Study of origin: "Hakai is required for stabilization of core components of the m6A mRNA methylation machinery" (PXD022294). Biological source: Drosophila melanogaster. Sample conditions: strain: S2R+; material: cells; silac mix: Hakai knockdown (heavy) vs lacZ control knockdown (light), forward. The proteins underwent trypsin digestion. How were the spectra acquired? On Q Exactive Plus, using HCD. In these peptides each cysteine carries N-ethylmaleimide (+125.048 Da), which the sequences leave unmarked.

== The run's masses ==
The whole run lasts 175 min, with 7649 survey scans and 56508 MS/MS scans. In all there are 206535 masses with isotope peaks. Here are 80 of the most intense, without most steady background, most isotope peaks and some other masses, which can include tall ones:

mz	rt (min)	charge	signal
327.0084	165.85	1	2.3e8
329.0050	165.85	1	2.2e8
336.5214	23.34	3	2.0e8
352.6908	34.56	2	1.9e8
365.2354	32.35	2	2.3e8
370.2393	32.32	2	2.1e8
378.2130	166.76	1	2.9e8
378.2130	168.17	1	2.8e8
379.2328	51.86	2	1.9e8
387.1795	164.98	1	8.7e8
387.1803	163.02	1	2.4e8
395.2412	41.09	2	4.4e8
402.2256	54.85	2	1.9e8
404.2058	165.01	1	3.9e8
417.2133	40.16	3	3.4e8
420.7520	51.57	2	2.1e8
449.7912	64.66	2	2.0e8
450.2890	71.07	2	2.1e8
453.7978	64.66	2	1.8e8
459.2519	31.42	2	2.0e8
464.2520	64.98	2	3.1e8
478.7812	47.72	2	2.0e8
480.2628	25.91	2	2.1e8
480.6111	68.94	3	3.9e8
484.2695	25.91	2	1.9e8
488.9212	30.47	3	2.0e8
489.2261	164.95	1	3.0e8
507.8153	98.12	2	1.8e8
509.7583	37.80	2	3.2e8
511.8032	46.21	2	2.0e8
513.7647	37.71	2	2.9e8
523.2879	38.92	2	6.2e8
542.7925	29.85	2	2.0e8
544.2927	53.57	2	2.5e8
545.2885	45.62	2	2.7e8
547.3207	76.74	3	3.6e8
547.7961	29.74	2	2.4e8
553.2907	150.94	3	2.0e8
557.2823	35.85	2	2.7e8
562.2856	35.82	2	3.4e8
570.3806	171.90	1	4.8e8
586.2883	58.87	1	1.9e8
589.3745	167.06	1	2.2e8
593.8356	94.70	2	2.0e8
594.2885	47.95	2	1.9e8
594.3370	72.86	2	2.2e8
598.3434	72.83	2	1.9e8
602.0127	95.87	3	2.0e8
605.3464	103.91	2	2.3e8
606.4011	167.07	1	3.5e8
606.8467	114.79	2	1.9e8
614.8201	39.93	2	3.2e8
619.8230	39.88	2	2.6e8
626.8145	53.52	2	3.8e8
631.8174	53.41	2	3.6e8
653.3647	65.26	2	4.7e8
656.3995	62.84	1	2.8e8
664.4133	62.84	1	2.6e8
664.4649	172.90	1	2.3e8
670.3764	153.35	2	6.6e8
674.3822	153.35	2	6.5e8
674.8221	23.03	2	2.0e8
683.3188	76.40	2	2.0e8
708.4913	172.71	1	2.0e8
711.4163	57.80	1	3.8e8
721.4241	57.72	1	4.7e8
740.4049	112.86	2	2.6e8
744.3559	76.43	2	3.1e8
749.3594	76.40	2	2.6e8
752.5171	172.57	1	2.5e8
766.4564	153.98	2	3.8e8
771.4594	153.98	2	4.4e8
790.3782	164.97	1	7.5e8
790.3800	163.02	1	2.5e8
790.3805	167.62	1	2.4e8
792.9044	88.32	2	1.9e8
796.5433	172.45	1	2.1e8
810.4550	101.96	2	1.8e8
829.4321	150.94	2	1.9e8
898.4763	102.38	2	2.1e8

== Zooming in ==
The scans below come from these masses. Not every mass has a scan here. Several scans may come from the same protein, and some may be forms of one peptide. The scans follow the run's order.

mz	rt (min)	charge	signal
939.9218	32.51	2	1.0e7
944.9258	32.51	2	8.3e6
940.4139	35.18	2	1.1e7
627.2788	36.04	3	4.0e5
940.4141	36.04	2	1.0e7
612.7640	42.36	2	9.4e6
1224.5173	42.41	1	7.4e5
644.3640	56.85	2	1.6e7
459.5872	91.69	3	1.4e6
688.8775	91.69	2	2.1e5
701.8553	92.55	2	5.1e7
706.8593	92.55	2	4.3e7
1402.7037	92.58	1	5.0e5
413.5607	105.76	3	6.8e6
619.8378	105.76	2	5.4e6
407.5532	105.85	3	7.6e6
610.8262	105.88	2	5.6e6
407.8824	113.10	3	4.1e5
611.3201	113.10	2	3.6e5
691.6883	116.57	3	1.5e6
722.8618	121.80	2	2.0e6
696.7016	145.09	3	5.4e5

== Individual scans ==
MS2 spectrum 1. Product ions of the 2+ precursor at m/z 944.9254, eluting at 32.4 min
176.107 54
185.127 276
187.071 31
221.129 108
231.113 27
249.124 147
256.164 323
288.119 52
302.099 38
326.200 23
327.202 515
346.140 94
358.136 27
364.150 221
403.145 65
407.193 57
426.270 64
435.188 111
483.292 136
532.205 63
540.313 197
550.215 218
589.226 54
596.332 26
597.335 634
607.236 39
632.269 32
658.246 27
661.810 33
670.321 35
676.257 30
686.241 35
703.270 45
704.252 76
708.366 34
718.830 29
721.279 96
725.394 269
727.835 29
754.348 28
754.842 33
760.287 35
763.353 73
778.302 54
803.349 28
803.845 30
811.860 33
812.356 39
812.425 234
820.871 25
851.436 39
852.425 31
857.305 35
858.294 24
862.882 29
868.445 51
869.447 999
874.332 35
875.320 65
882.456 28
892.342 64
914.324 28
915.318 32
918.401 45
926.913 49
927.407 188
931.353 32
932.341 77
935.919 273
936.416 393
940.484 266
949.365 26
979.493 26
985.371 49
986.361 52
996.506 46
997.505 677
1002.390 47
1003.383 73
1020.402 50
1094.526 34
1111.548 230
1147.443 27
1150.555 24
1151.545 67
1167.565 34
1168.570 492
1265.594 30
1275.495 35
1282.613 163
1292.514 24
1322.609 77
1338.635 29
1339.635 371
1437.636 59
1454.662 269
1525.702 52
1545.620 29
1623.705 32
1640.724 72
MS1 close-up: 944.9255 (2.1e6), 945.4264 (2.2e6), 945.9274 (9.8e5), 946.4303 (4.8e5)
Peak labels: 185.127 y1, 256.164 y2, 327.202 y3, 426.270 y4, 483.292 y5, 540.313 y6, 597.335 y7, 725.394 y8, 812.425 y9, 869.447 y10, 940.484 y11, 997.505 y12, 1111.548 y13, 1168.570 y14, 1282.613 y15, 1339.635 y16, 670.321 y16 2+, 1454.662 y17, 727.835 y17 2+, 1525.702 y18, 763.353 y18 2+, 1640.724 y19, 820.871 y19 2+, 249.124 b2, 364.150 b3, 435.188 b4, 550.215 b5, 607.236 b6, 721.279 b7, 778.302 b8, 892.342 b9, 949.365 b10, 1020.402 b11, 1292.514 b14, 708.366 y8-NH3, 851.436 y10-H2O, 852.425 y10-NH3, 979.493 y12-H2O, 1094.526 y13-NH3, 1150.555 y14-H2O, 1151.545 y14-NH3, 1265.594 y15-NH3, 1322.609 y16-NH3, 661.810 y16-NH3 2+, 1437.636 y17-NH3, 718.830 y17-H2O 2+, 754.348 y18-H2O 2+, 754.842 y18-NH3 2+, 1623.705 y19-NH3, 811.860 y19-H2O 2+, 812.356 y19-NH3 2+, 862.882 y20-NH3 2+, 231.113 b2-H2O, 346.140 b3-H2O, 532.205 b5-H2O, 589.226 b6-H2O, 703.270 b7-H2O, 704.252 b7-NH3, 760.287 b8-H2O, 874.332 b9-H2O, 875.320 b9-NH3, 931.353 b10-H2O, 932.341 b10-NH3, 1002.390 b11-H2O, 1003.383 b11-NH3, 1275.495 b14-NH3, 1545.620 b18-NH3, 221.129 a2, 407.193 a4, 935.919 precursor-H2O 2+, 936.416 precursor-NH3 2+, 187.071 DA internal, 288.119 TDA internal, 302.099 DAD internal, 358.136 ADGN internal, 403.145 TDAD internal
Sequences that fit:
- FTDADGNGNGAGSQGGGVAAR(+10) - near certain

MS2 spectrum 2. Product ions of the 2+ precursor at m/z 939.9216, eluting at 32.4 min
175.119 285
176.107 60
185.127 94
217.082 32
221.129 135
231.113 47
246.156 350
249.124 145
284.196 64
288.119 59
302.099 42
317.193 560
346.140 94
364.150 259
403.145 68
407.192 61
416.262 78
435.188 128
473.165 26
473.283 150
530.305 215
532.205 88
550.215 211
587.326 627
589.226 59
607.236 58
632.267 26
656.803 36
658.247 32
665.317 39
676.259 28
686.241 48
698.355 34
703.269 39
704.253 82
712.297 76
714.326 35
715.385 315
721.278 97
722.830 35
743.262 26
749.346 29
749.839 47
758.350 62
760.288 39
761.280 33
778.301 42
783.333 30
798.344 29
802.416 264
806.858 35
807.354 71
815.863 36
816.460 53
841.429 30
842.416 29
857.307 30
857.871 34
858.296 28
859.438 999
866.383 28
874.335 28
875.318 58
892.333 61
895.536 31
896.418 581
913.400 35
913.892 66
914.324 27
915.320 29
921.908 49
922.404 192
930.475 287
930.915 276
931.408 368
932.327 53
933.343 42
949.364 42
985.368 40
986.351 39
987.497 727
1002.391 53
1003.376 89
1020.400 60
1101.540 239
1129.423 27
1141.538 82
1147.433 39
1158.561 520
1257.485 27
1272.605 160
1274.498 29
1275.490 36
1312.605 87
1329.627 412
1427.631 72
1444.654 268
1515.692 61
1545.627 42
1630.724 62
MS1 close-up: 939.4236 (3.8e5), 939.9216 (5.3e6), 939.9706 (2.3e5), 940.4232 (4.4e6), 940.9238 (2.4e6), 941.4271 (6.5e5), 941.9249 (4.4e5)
Relative to scan 1, the neutral mass is about 10.01 Da lighter. Recurring here: scan 1's b3, b4, b5, b6, b7, b8, b10 and b11. Moved by the same mass: scan 1's y1 to 175.119, y2 to 246.156, y3 to 317.193, y4 to 416.262, y5 to 473.283.
Peak labels: 175.119 y1, 246.156 y2, 317.193 y3, 416.262 y4, 473.283 y5, 530.305 y6, 587.326 y7, 715.385 y8, 802.416 y9, 859.438 y10, 930.475 y11, 987.497 y12, 1101.540 y13, 1158.561 y14, 1272.605 y15, 1329.627 y16, 665.317 y16 2+, 1444.654 y17, 722.830 y17 2+, 1515.692 y18, 758.350 y18 2+, 1630.724 y19, 815.863 y19 2+, 866.383 y20 2+, 249.124 b2, 364.150 b3, 435.188 b4, 550.215 b5, 607.236 b6, 721.278 b7, 778.301 b8, 949.364 b10, 1020.400 b11, 698.355 y8-NH3, 841.429 y10-H2O, 842.416 y10-NH3, 1141.538 y14-NH3, 1312.605 y16-NH3, 656.803 y16-NH3 2+, 1427.631 y17-NH3, 749.346 y18-H2O 2+, 749.839 y18-NH3 2+, 806.858 y19-H2O 2+, 807.354 y19-NH3 2+, 857.871 y20-NH3 2+, 231.113 b2-H2O, 346.140 b3-H2O, 532.205 b5-H2O, 589.226 b6-H2O, 703.269 b7-H2O, 704.253 b7-NH3, 760.288 b8-H2O, 761.280 b8-NH3, 874.335 b9-H2O, 875.318 b9-NH3, 1002.391 b11-H2O, 1003.376 b11-NH3, 1147.433 b13-NH3, 1274.498 b14-H2O, 1275.490 b14-NH3, 1545.627 b18-NH3, 221.129 a2, 407.192 a4, 930.915 precursor-H2O 2+, 931.408 precursor-NH3 2+, 217.082 TD internal, 288.119 TDA internal, 302.099 DAD internal, 403.145 TDAD internal
Sequences that fit:
- FTDADGNGNGAGSQGGGVAAR - near certain

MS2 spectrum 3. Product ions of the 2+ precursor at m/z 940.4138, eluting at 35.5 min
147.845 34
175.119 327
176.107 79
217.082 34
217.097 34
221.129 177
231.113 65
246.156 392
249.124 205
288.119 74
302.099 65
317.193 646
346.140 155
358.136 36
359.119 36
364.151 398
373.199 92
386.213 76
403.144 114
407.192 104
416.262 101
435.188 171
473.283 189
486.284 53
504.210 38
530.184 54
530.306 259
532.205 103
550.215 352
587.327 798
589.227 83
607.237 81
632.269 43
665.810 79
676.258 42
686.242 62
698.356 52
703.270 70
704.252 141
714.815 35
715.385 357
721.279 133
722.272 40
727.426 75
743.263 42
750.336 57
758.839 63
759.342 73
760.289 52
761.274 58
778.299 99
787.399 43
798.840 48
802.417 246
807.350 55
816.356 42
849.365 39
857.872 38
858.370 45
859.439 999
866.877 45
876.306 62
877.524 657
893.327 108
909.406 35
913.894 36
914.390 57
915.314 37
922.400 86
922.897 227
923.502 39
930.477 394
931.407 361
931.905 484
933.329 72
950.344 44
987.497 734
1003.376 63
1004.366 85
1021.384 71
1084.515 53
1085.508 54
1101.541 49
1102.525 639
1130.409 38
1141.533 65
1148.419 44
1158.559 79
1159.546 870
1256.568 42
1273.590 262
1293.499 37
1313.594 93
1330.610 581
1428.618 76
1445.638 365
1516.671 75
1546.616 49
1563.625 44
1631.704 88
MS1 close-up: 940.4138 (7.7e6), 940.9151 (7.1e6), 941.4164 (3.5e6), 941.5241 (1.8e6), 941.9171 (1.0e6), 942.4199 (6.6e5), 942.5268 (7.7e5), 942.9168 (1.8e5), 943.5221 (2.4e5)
Against scan 2, this peptide measures about 0.98 Da heavier. The peaks in common include that scan's y5, y6, y7, y8, y9, y10, y11 and y12. Moved by the same mass: scan 2's b10 to 950.344, b11 to 1021.384, y13 to 1102.525, y14 to 1159.546, y15 to 1273.590.
Peak labels: 175.119 y1, 246.156 y2, 317.193 y3, 416.262 y4, 473.283 y5, 530.306 y6, 587.327 y7, 715.385 y8, 802.417 y9, 859.439 y10, 930.477 y11, 987.497 y12, 1102.525 y13, 1159.546 y14, 1273.590 y15, 1330.610 y16, 665.810 y16 2+, 1445.638 y17, 1516.671 y18, 758.839 y18 2+, 1631.704 y19, 816.356 y19 2+, 866.877 y20 2+, 249.124 b2, 364.151 b3, 435.188 b4, 550.215 b5, 607.237 b6, 721.279 b7, 778.299 b8, 893.327 b9, 950.344 b10, 1021.384 b11, 1293.499 b14, 1563.625 b18, 698.356 y8-NH3, 1084.515 y13-H2O, 1085.508 y13-NH3, 1141.533 y14-H2O, 1256.568 y15-NH3, 1313.594 y16-NH3, 1428.618 y17-NH3, 714.815 y17-NH3 2+, 807.350 y19-H2O 2+, 857.872 y20-H2O 2+, 858.370 y20-NH3 2+, 231.113 b2-H2O, 346.140 b3-H2O, 532.205 b5-H2O, 589.227 b6-H2O, 703.270 b7-H2O, 704.252 b7-NH3, 760.289 b8-H2O, 761.274 b8-NH3, 876.306 b9-NH3, 933.329 b10-NH3, 1003.376 b11-H2O, 1004.366 b11-NH3, 1148.419 b13-NH3, 1546.616 b18-NH3, 221.129 a2, 407.192 a4, 931.407 precursor-H2O 2+, 931.905 precursor-NH3 2+, 217.082 TD internal, 288.119 TDA internal, 302.099 DAD internal, 358.136 ADGN internal, 359.119 DADG internal, 403.144 TDAD internal, 759.342 y18 2+ iso1
Sequences that fit:
- FTDADGNGN(deam)GAGSQGGGVAAR - near certain

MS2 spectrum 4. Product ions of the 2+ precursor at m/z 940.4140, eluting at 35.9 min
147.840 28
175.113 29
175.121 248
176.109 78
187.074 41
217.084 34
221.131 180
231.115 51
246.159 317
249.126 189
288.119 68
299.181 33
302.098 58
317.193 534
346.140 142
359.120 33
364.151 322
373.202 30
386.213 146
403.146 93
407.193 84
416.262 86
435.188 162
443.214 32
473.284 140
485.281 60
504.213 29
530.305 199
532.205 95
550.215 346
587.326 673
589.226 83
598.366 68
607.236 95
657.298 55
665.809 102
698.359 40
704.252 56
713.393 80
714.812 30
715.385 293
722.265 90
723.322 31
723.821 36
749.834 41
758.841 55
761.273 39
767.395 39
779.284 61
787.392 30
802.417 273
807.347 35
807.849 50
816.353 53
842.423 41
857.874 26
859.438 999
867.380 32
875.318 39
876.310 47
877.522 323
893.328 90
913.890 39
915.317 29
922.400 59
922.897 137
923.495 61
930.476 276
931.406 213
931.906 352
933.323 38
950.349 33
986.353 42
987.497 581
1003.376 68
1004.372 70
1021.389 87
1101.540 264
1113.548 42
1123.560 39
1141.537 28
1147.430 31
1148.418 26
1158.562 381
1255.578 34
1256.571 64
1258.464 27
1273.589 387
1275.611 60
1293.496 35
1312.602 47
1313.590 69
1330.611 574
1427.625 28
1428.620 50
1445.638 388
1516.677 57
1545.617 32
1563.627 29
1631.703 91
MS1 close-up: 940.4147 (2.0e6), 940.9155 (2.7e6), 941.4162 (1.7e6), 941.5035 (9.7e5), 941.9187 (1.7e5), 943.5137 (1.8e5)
Same precursor as scan 3 and at about the same time. A modification may sit on another residue here, which would move the fragments between the two sites. Shared peaks include that scan's y15, y16, y16 2+, y17, y18, y18 2+, y19 and y19 2+.
Peak labels: 175.121 y1, 246.159 y2, 317.193 y3, 416.262 y4, 473.284 y5, 530.305 y6, 587.326 y7, 715.385 y8, 802.417 y9, 859.438 y10, 930.476 y11, 987.497 y12, 1101.540 y13, 1158.562 y14, 1273.589 y15, 1330.611 y16, 665.809 y16 2+, 1445.638 y17, 723.322 y17 2+, 1516.677 y18, 758.841 y18 2+, 1631.703 y19, 816.353 y19 2+, 249.126 b2, 364.151 b3, 435.188 b4, 550.215 b5, 607.236 b6, 722.265 b7, 779.284 b8, 893.328 b9, 950.349 b10, 1021.389 b11, 1293.496 b14, 1563.627 b18, 299.181 y3-H2O, 698.359 y8-NH3, 1141.537 y14-NH3, 1255.578 y15-H2O, 1256.571 y15-NH3, 1312.602 y16-H2O, 1313.590 y16-NH3, 657.298 y16-NH3 2+, 1427.625 y17-H2O, 1428.620 y17-NH3, 714.812 y17-NH3 2+, 749.834 y18-H2O 2+, 807.347 y19-H2O 2+, 807.849 y19-NH3 2+, 857.874 y20-H2O 2+, 231.115 b2-H2O, 346.140 b3-H2O, 532.205 b5-H2O, 589.226 b6-H2O, 704.252 b7-H2O, 761.273 b8-H2O, 875.318 b9-H2O, 933.323 b10-NH3, 1003.376 b11-H2O, 1147.430 b13-H2O, 1148.418 b13-NH3, 1545.617 b18-H2O, 221.131 a2, 407.193 a4, 931.406 precursor-H2O 2+, 931.906 precursor-NH3 2+, 217.084 TD internal, 288.119 TDA internal, 302.098 DAD internal, 359.120 DADG internal, 403.146 TDAD internal, 723.821 y17 2+ iso1, 1004.372 b11-H2O iso1
Sequences that fit:
- FTDADGN(deam)GNGAGSQGGGVAAR - near certain

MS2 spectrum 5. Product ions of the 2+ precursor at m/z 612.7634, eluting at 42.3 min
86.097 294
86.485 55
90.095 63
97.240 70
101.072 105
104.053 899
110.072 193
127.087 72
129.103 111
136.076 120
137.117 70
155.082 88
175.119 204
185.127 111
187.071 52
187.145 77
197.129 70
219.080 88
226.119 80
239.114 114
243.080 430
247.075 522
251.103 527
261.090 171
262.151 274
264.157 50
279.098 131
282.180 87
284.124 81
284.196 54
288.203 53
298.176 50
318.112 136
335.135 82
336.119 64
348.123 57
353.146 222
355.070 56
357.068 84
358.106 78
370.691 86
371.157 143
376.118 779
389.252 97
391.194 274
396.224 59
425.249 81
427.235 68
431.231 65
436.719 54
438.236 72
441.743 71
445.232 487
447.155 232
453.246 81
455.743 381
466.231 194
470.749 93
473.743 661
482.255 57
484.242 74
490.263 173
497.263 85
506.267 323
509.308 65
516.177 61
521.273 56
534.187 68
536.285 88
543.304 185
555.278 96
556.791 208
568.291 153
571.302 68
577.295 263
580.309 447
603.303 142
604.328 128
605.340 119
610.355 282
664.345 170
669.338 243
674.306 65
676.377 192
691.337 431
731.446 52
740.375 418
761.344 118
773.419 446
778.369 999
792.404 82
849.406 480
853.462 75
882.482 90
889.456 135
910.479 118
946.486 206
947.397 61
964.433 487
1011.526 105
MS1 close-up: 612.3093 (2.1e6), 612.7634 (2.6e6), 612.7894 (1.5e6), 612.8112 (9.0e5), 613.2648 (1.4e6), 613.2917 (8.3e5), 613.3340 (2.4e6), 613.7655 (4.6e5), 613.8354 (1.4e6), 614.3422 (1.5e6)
Peak labels: 175.119 y1, 262.151 y2, 391.194 y3, 490.263 y4, 577.295 y5, 691.337 y6, 778.369 y7, 849.406 y8, 964.433 y9, 261.090 b2, 376.118 b3, 447.155 b4, 534.187 b5, 674.306 y6-NH3, 761.344 y7-NH3, 243.080 b2-H2O, 358.106 b3-H2O, 516.177 b5-H2O, 348.123 a3, 318.112 MDA internal, 104.053 immonium M
Sequences that fit:
- (ac)-SMDASNSVESR - near certain
Probably co-isolated: DYGPQQM(ox)TLR, 2+, precursor 612.79. Ions: 279.098 b2, 288.203 y2, 336.119 b3, 389.252 y3, 536.285 y4, 664.345 y5, 792.404 y6, 889.456 y7

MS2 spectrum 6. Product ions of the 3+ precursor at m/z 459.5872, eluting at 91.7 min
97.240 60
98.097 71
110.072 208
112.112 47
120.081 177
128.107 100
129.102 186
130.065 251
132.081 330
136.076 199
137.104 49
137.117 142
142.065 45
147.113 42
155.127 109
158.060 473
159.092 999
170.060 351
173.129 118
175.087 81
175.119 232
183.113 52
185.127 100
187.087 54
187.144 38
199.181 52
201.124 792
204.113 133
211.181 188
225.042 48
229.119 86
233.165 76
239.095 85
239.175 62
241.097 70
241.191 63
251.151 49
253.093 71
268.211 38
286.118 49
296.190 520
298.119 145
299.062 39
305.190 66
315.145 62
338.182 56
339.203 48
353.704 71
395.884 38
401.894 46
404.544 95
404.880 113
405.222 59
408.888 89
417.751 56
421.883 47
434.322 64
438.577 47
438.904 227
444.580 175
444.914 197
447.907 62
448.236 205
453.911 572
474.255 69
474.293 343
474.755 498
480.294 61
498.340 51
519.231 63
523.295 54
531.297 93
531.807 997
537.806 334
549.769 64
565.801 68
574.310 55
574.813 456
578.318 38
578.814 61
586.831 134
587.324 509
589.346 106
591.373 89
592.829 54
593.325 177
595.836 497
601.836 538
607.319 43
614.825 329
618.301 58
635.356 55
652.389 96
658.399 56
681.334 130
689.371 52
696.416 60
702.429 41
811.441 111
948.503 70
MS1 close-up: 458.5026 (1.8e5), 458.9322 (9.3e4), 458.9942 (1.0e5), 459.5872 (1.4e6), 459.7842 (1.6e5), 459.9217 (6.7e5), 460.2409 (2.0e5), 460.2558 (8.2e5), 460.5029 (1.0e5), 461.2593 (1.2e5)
Peak labels: 175.119 y1, 591.373 y4, 296.190 y4 2+, 353.704 y5 2+, 417.751 y6 2+, 474.293 y7 2+, 531.807 y8 2+, 595.836 y9 2+, 315.145 b2, 689.371 y5-NH3, 523.295 y8-NH3 2+, 586.831 y9-H2O 2+, 587.324 y9-NH3 2+, 298.119 b2-NH3, 453.911 precursor-NH3 3+, 120.081 immonium F, 159.092 immonium W
Sequences that fit:
- WQDLKDLFRR - near certain

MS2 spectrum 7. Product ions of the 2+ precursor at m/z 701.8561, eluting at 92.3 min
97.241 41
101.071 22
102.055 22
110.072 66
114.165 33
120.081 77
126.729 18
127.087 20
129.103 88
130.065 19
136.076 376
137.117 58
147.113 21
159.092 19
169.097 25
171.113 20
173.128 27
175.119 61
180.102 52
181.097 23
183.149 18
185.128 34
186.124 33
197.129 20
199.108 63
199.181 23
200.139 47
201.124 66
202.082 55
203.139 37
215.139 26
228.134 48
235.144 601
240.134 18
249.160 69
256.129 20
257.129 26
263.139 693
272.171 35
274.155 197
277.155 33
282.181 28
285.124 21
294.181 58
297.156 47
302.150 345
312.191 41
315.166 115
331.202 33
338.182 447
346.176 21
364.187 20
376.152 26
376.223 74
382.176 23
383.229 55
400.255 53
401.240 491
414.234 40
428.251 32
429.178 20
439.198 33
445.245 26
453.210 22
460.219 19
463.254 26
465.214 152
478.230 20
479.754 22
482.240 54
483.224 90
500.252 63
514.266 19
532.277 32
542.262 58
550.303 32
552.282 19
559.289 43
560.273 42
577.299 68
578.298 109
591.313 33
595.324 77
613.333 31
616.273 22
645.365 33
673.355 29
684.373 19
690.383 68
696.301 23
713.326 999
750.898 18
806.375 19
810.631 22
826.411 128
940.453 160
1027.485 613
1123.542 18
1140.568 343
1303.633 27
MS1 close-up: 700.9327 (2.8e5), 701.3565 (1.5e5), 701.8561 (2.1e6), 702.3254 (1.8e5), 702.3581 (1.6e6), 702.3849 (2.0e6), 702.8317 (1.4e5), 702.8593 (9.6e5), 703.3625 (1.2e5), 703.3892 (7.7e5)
Peak labels: 175.119 y1, 338.182 y2, 453.210 y3, 616.273 y4, 713.326 y5, 826.411 y6, 940.453 y7, 1027.485 y8, 1140.568 y9, 1303.633 y10, 263.139 b2, 376.223 b3, 463.254 b4, 577.299 b5, 690.383 b6, 696.301 y5-NH3, 1123.542 y9-NH3, 445.245 b4-H2O, 559.289 b5-H2O, 560.273 b5-NH3, 673.355 b6-NH3, 235.144 a2, 173.128 IS-CO internal, 200.139 NI-CO internal, 201.124 IS internal, 202.082 SN internal, 228.134 NI internal, 249.160 YI-CO internal, 277.155 YI internal, 297.156 ISN-H2O internal, 315.166 ISN internal, 346.176 YIS-H2O internal, 364.187 YIS internal, 376.152 PYD internal, 428.251 ISNI internal, 478.230 YISN internal, 136.076 immonium Y
Sequences that fit:
- VYISNIPYDYR - near certain

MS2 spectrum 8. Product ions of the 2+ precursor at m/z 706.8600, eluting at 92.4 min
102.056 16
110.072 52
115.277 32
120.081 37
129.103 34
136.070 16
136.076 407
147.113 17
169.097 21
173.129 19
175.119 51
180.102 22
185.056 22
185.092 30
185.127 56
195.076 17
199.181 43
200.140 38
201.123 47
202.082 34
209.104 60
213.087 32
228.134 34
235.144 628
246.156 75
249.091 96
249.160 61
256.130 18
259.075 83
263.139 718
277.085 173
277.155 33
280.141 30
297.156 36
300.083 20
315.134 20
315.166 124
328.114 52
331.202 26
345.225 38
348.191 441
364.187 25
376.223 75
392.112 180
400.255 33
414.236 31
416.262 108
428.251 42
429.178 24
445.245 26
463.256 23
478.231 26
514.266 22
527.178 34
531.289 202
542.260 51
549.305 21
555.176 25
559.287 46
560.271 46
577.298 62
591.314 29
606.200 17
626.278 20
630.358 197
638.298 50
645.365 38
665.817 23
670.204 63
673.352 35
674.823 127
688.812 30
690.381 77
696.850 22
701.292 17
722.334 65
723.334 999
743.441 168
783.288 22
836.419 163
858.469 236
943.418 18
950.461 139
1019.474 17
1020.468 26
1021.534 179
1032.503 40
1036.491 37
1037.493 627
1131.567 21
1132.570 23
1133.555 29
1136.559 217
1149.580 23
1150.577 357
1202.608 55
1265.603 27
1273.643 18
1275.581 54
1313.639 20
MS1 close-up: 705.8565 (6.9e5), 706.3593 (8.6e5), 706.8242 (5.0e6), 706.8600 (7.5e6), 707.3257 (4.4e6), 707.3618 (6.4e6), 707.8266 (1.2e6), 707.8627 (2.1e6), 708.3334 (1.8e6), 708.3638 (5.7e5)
Relative to scan 7, the neutral mass is about 10.01 Da heavier. The peaks in common include scan 7's b2, b3, b4, b5 and b6. Moved by the same mass: scan 7's y1 to 185.127, y2 to 348.191, y4 to 626.278, y5 to 723.334, y6 to 836.419.
Peak labels: 185.127 y1, 348.191 y2, 626.278 y4, 723.334 y5, 836.419 y6, 950.461 y7, 1037.493 y8, 1150.577 y9, 1313.639 y10, 263.139 b2, 376.223 b3, 463.256 b4, 577.298 b5, 690.381 b6, 1019.474 y8-H2O, 1020.468 y8-NH3, 1132.570 y9-H2O, 1133.555 y9-NH3, 445.245 b4-H2O, 559.287 b5-H2O, 560.271 b5-NH3, 673.352 b6-NH3, 235.144 a2, 549.305 a5, 173.129 IS-CO internal, 200.140 NI-CO internal, 201.123 IS internal, 202.082 SN internal, 228.134 NI internal, 249.160 YI-CO internal, 277.155 YI internal, 297.156 ISN-H2O internal, 315.166 ISN internal, 364.187 YIS internal, 428.251 ISNI internal, 478.231 YISN internal, 136.076 immonium Y
Sequences that fit:
- VYISNIPYDYR(+10) - near certain

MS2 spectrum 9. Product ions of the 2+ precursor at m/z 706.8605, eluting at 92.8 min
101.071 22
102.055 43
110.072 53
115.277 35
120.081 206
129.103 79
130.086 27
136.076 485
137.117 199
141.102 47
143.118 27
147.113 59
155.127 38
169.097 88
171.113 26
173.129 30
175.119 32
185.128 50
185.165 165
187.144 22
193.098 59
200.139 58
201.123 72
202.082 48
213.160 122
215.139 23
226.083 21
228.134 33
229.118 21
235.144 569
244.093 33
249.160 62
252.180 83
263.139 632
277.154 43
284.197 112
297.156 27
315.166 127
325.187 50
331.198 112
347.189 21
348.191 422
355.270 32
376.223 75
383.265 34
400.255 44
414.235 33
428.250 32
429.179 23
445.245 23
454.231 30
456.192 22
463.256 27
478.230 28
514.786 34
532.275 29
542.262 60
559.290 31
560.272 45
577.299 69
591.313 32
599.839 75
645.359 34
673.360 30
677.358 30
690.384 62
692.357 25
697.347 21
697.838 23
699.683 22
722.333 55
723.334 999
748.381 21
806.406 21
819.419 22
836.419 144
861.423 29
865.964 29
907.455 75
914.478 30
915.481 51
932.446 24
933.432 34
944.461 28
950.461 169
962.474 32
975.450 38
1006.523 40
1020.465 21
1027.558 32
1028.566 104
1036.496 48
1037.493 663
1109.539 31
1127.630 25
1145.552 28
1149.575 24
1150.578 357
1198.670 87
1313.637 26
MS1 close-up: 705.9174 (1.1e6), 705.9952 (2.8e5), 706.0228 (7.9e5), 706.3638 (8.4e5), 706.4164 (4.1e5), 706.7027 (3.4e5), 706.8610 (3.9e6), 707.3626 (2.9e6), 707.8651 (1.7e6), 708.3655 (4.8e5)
Same precursor as scan 8 and at about the same time. The peaks in common include scan 8's y1, y2, y5, y6, y7, y8, y9 and y10.
Peak labels: 185.128 y1, 348.191 y2, 723.334 y5, 836.419 y6, 950.461 y7, 1037.493 y8, 1150.578 y9, 1313.637 y10, 263.139 b2, 376.223 b3, 463.256 b4, 577.299 b5, 690.384 b6, 932.446 y7-H2O, 933.432 y7-NH3, 1020.465 y8-NH3, 445.245 b4-H2O, 559.290 b5-H2O, 560.272 b5-NH3, 673.360 b6-NH3, 235.144 a2, 173.129 IS-CO internal, 200.139 NI-CO internal, 201.123 IS internal, 202.082 SN internal, 228.134 NI internal, 249.160 YI-CO internal, 277.154 YI internal, 297.156 ISN-H2O internal, 315.166 ISN internal, 325.187 NIP internal, 428.250 ISNI internal, 478.230 YISN internal, 136.076 immonium Y
Sequences that fit:
- VYISNIPYDYR(+10) - near certain

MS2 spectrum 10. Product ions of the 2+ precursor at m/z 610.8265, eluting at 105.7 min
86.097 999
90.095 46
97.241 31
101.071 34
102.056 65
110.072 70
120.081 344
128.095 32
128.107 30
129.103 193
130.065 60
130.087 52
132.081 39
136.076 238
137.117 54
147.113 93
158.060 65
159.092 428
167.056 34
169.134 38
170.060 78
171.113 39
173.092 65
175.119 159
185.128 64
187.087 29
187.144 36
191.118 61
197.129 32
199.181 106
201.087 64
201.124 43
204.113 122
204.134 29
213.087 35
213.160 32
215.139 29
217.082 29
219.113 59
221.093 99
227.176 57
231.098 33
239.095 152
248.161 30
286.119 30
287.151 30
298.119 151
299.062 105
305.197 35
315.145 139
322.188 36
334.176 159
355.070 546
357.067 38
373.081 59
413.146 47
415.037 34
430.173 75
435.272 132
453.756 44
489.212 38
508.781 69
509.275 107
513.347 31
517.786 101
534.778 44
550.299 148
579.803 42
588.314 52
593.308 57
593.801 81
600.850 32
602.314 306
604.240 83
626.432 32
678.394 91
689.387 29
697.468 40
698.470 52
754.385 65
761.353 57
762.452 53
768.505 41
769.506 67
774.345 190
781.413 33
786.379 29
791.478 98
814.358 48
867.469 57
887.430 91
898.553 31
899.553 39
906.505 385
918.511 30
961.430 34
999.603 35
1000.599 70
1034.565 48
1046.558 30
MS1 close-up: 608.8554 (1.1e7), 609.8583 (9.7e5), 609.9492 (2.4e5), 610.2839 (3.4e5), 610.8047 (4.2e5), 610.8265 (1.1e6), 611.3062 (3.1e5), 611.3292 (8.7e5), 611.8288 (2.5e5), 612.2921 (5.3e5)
Against scan 6, the neutral mass is about 156.10 Da lighter. The peaks in common include that scan's b2 and y1. Moved by the same mass, divided by the ion's charge: that scan's y4 to 435.272 (y3 here), y8 2+ to 453.756 (y7 2+ here), y9 2+ to 517.786 (y8 2+ here).
Peak labels: 175.119 y1, 322.188 y2, 435.272 y3, 550.299 y4, 678.394 y5, 791.478 y6, 906.505 y7, 453.756 y7 2+, 1034.565 y8, 517.786 y8 2+, 315.145 b2, 430.173 b3, 786.379 b6, 508.781 y8-H2O 2+, 509.275 y8-NH3 2+, 298.119 b2-NH3, 413.146 b3-NH3, 287.151 a2, 602.314 precursor-NH3 2+, 86.097 immonium L/I, 101.071 immonium Q, 120.081 immonium F, 159.092 immonium W
Sequences that fit:
- WQDLKDLFR - near certain

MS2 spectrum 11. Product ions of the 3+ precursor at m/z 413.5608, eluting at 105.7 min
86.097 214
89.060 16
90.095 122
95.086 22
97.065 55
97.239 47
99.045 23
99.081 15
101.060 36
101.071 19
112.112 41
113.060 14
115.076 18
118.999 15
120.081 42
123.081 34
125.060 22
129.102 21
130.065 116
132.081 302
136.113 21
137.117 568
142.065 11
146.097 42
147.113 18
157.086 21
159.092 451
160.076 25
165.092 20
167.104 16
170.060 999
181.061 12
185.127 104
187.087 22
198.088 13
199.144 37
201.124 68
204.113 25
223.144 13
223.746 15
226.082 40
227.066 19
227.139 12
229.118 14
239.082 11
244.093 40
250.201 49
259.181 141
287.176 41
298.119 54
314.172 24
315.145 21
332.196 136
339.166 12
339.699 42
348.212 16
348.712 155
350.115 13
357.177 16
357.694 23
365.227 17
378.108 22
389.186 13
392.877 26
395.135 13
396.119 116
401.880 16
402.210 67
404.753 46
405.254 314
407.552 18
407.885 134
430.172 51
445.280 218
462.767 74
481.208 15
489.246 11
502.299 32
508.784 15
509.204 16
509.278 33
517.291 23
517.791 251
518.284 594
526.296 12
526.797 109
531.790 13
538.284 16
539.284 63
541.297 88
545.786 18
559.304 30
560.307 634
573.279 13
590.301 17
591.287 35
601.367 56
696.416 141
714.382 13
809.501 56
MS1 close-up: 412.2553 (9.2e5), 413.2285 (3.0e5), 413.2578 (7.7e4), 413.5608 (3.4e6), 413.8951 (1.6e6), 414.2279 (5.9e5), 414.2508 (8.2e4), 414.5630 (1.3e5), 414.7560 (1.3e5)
Relative to scan 10, this peptide measures about 18.02 Da heavier. Shared peaks include scan 10's b2 and b3. Shifted by that mass, divided by the ion's charge: scan 10's y5 to 696.416, y6 to 809.501, y7 2+ to 462.767, y8 2+ to 526.797.
Peak labels: 185.127 y1, 332.196 y2, 445.280 y3, 223.144 y3 2+, 560.307 y4, 696.416 y5, 348.712 y5 2+, 809.501 y6, 405.254 y6 2+, 462.767 y7 2+, 526.797 y8 2+, 315.145 b2, 430.172 b3, 517.791 y8-H2O 2+, 518.284 y8-NH3 2+, 298.119 b2-NH3, 389.186 b6-NH3 2+, 407.885 precursor-NH3 3+, 201.124 DL-CO internal, 229.118 DL internal, 244.093 QD internal, 250.201 LK(+8) internal, 357.177 QDL internal, 365.227 DLK(+8) internal, 86.097 immonium L/I, 101.071 immonium Q, 120.081 immonium F, 159.092 immonium W
Sequences that fit:
- WQDLK(+8)DLFR(+10) - near certain

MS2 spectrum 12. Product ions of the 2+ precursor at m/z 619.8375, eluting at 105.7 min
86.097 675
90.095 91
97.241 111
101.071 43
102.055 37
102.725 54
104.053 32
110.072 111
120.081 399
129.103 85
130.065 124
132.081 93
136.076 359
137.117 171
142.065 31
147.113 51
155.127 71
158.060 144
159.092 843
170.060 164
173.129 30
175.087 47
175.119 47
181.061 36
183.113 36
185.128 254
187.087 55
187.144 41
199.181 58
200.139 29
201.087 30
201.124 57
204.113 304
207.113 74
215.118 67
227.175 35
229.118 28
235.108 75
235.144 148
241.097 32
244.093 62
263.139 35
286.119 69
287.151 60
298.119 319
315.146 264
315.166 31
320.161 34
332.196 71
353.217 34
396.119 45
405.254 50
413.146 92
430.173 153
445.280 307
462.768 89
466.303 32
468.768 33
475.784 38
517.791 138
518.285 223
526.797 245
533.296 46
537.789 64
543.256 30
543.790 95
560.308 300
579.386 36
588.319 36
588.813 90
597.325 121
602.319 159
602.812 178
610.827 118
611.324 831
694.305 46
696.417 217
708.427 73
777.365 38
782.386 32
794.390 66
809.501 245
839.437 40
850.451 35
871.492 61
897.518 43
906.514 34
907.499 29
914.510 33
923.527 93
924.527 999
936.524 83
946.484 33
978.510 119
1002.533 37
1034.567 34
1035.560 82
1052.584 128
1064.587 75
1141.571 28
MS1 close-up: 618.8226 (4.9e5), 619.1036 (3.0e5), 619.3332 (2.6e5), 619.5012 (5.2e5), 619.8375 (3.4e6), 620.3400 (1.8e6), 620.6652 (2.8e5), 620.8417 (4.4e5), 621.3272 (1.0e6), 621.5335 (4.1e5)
Same neutral mass as scan 11, at another charge and at about the same time. The peaks in common include that scan's y2, y3, y4, y5, y6, y6 2+, y7 2+ and y8 2+.
Peak labels: 185.128 y1, 332.196 y2, 445.280 y3, 560.308 y4, 696.417 y5, 809.501 y6, 405.254 y6 2+, 924.527 y7, 462.768 y7 2+, 1052.584 y8, 526.797 y8 2+, 315.146 b2, 430.173 b3, 543.256 b4, 794.390 b6, 315.166 y2-NH3, 906.514 y7-H2O, 907.499 y7-NH3, 1034.567 y8-H2O, 1035.560 y8-NH3, 517.791 y8-H2O 2+, 518.285 y8-NH3 2+, 298.119 b2-NH3, 413.146 b3-NH3, 777.365 b6-NH3, 287.151 a2, 610.827 precursor-H2O 2+, 611.324 precursor-NH3 2+, 201.124 DL-CO internal, 229.118 DL internal, 244.093 QD internal, 86.097 immonium L/I, 101.071 immonium Q, 120.081 immonium F, 159.092 immonium W
Sequences that fit:
- WQDLK(+8)DLFR(+10) - near certain

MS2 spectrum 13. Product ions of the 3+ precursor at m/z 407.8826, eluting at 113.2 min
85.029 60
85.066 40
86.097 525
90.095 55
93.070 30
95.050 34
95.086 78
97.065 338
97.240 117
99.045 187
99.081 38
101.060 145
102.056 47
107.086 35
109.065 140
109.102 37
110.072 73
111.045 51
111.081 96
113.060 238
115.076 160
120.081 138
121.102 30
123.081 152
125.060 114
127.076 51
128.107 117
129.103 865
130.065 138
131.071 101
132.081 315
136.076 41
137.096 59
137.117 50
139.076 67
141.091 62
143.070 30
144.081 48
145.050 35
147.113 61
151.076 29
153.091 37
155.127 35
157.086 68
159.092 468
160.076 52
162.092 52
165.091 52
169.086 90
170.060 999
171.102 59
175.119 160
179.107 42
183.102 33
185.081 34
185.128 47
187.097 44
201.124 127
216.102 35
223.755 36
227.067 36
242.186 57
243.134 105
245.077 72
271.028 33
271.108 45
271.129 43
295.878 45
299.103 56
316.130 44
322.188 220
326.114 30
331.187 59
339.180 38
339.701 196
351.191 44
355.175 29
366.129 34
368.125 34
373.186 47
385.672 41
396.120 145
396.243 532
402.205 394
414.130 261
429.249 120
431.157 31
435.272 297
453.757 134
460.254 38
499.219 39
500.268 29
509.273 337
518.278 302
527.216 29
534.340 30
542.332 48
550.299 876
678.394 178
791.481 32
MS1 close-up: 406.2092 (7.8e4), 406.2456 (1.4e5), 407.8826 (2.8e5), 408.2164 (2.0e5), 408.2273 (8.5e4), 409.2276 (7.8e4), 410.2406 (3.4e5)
Compared with scan 10, the neutral mass is about 0.99 Da heavier. Recurring here: scan 10's y1, y2, y3, y4, y5, y6 and y7 2+. Shifted by that mass, divided by the ion's charge: scan 10's b2 to 316.130, b3 to 431.157, y8 2+ to 518.278.
Peak labels: 175.119 y1, 322.188 y2, 435.272 y3, 550.299 y4, 678.394 y5, 339.701 y5 2+, 791.481 y6, 396.243 y6 2+, 453.757 y7 2+, 518.278 y8 2+, 316.130 b2, 431.157 b3, 331.187 y5-NH3 2+, 509.273 y8-H2O 2+, 299.103 b2-NH3, 414.130 b3-NH3, 527.216 b4-NH3, 385.672 b6-NH3 2+, 402.205 precursor-NH3 3+, 242.186 LK internal, 245.077 Q(deam)D internal, 86.097 immonium L/I, 120.081 immonium F, 159.092 immonium W
Sequences that fit:
- WQ(deam)DLKDLFR - near certain

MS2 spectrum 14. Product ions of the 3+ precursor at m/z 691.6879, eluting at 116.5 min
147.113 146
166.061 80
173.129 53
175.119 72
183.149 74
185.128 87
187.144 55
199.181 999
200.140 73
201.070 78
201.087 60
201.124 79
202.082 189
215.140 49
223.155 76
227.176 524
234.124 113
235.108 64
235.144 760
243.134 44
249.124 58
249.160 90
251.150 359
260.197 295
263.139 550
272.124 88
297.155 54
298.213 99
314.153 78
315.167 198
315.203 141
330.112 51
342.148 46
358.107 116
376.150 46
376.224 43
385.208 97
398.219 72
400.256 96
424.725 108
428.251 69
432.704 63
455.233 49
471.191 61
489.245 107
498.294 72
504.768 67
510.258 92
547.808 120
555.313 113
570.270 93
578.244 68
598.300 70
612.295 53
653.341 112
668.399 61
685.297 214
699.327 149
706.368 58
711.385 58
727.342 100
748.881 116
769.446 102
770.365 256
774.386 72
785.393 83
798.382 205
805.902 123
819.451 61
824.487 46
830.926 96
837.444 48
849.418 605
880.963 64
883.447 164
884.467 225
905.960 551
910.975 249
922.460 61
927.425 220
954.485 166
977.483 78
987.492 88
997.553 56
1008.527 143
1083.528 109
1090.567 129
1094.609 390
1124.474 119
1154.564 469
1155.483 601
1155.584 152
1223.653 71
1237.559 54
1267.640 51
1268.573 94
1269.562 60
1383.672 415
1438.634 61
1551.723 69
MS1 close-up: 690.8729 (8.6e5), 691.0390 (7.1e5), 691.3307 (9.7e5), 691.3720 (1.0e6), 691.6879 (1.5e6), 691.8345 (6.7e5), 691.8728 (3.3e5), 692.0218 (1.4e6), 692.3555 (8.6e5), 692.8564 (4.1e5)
Against scan 7, this peptide measures about 670.34 Da heavier. Shared peaks include that scan's b2 and b3. Shifted by that mass: scan 7's y2 to 1008.527 (y7 here), y5 to 1383.672 (y10 here).
Peak labels: 147.113 y1, 260.197 y2, 1008.527 y7, 504.768 y7 2+, 1383.672 y10, 748.881 y11 2+, 805.902 y12 2+, 849.418 y13 2+, 905.960 y14 2+, 987.492 y15 2+, 263.139 b2, 376.224 b3, 235.144 a2, 297.155 ISN-H2O internal, 315.167 ISN internal, 376.150 PYD internal, 428.251 ISNI internal
Sequences that fit:
- VYISNIPYDYRWQDLK - near certain
Probably co-isolated: ILCEIDTYMR, 2+, precursor 691.33. Ions: 175.119 y1, 227.176 b2, 455.233 b3, 570.270 y4, 685.297 y5, 798.382 y6, 927.425 y7, 1155.483 y8, 1268.573 y9

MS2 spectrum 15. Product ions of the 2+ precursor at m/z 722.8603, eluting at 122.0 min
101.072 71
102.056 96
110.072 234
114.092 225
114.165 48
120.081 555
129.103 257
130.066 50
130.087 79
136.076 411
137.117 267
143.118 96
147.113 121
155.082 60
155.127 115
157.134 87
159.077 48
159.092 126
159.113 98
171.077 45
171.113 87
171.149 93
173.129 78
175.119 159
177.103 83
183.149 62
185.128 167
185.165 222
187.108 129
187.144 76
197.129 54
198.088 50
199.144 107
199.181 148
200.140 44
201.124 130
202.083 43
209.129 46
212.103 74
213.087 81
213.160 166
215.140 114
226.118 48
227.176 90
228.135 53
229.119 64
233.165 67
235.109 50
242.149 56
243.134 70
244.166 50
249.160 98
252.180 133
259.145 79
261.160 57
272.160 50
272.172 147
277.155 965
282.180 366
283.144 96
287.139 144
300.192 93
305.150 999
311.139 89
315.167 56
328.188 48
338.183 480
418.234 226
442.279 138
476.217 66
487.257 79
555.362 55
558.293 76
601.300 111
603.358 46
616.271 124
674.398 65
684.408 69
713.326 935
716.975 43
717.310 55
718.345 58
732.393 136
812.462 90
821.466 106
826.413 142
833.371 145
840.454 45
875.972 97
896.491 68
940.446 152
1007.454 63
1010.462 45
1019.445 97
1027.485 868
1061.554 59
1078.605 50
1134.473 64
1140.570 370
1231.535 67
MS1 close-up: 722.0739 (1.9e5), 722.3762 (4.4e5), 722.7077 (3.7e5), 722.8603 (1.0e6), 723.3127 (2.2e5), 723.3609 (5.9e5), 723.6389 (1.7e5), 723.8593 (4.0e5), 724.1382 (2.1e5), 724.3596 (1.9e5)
Compared with scan 7, this peptide measures about 42.01 Da heavier. Shared peaks include scan 7's y1, y2, y4, y5, y6, y7, y8 and y9. Shifted by that mass: that scan's b2 to 305.150, b3 to 418.234, b6 to 732.393.
Peak labels: 175.119 y1, 338.183 y2, 616.271 y4, 713.326 y5, 826.413 y6, 940.446 y7, 1027.485 y8, 1140.570 y9, 305.150 b2, 418.234 b3, 732.393 b6, 1010.462 y8-NH3, 287.139 b2-H2O, 487.257 b4-H2O, 601.300 b5-H2O, 114.092 a1, 277.155 a2, 173.129 IS-CO internal, 200.140 NI-CO internal, 201.124 IS internal, 202.083 SN internal, 228.135 NI internal, 315.167 ISN internal, 136.076 immonium Y
Sequences that fit:
- (ac)-VYISNIPYDYR - very likely

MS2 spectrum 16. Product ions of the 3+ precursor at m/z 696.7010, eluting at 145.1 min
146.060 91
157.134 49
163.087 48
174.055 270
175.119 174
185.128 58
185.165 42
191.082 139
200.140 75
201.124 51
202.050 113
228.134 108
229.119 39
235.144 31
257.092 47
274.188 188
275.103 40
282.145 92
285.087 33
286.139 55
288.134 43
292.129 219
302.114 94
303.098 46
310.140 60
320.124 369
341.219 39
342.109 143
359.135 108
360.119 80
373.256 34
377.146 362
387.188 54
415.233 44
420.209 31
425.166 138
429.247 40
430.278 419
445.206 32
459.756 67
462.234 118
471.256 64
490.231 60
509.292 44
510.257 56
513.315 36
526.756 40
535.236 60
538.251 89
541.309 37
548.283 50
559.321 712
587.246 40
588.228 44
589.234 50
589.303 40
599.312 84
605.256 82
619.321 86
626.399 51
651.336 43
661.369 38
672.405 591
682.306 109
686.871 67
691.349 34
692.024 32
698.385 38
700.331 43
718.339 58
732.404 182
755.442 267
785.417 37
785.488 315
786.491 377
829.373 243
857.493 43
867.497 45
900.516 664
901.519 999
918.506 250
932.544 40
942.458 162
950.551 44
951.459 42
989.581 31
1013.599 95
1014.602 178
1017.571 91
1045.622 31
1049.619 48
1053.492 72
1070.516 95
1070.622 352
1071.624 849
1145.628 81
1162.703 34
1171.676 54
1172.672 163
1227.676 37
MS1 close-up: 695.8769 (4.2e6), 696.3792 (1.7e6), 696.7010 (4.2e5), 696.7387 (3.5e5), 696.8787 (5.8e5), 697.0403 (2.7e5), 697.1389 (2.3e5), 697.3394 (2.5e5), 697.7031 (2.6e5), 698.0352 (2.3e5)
Peak labels: 420.209 y4, 535.236 y5, 682.306 y6, 829.373 y7, 942.458 y8, 1070.516 y9, 513.315 b5, 626.399 b6, 755.442 b7, 918.506 b8, 459.756 b8 2+, 1017.571 b9, 509.292 b9 2+, 1145.628 b10, 1053.492 y9-NH3, 526.756 y9-H2O 2+, 989.581 a9
Sequences that fit:
- RIVGSIEYVQLFFDESGK selected as M+1 - very likely

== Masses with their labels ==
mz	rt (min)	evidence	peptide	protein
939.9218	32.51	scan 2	FTDADGNGNGAGSQGGGVAAR	rump
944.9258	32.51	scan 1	FTDADGNGNGAGSQGGGVAAR(+10)	rump
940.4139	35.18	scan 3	FTDADGNGN(deam)GAGSQGGGVAAR	rump
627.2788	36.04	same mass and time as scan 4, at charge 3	FTDADGN(deam)GNGAGSQGGGVAAR	rump
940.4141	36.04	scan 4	FTDADGN(deam)GNGAGSQGGGVAAR	rump
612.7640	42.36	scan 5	(ac)-SMDASNSVESR	rump
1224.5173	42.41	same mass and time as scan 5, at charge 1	(ac)-SMDASNSVESR	rump
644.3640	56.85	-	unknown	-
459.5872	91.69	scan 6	WQDLKDLFRR	rump
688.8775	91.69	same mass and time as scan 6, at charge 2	WQDLKDLFRR	rump
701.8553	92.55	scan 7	VYISNIPYDYR	rump
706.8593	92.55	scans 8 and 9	VYISNIPYDYR(+10)	rump
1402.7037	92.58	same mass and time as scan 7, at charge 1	VYISNIPYDYR	rump
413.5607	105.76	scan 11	WQDLK(+8)DLFR(+10)	rump
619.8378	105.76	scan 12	WQDLK(+8)DLFR(+10)	rump
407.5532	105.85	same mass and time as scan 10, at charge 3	WQDLKDLFR	rump
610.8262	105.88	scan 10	WQDLKDLFR	rump
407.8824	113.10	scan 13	WQ(deam)DLKDLFR	rump
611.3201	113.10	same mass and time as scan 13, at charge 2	WQ(deam)DLKDLFR	rump
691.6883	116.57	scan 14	VYISNIPYDYRWQDLK	rump
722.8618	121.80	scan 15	(ac)-VYISNIPYDYR	rump
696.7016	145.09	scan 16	RIVGSIEYVQLFFDESGK selected as M+1	rump

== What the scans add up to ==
- Scans 1, 2, 3, 4, 5, 6, 7, 8, 9, 10, 11, 12, 13, 14, 15 and 16: 7 peptides of FI21236p1 (rump, Q9VHC7). These scans cover residues 2-12, 28-48 and 59-96 of its 632 residues.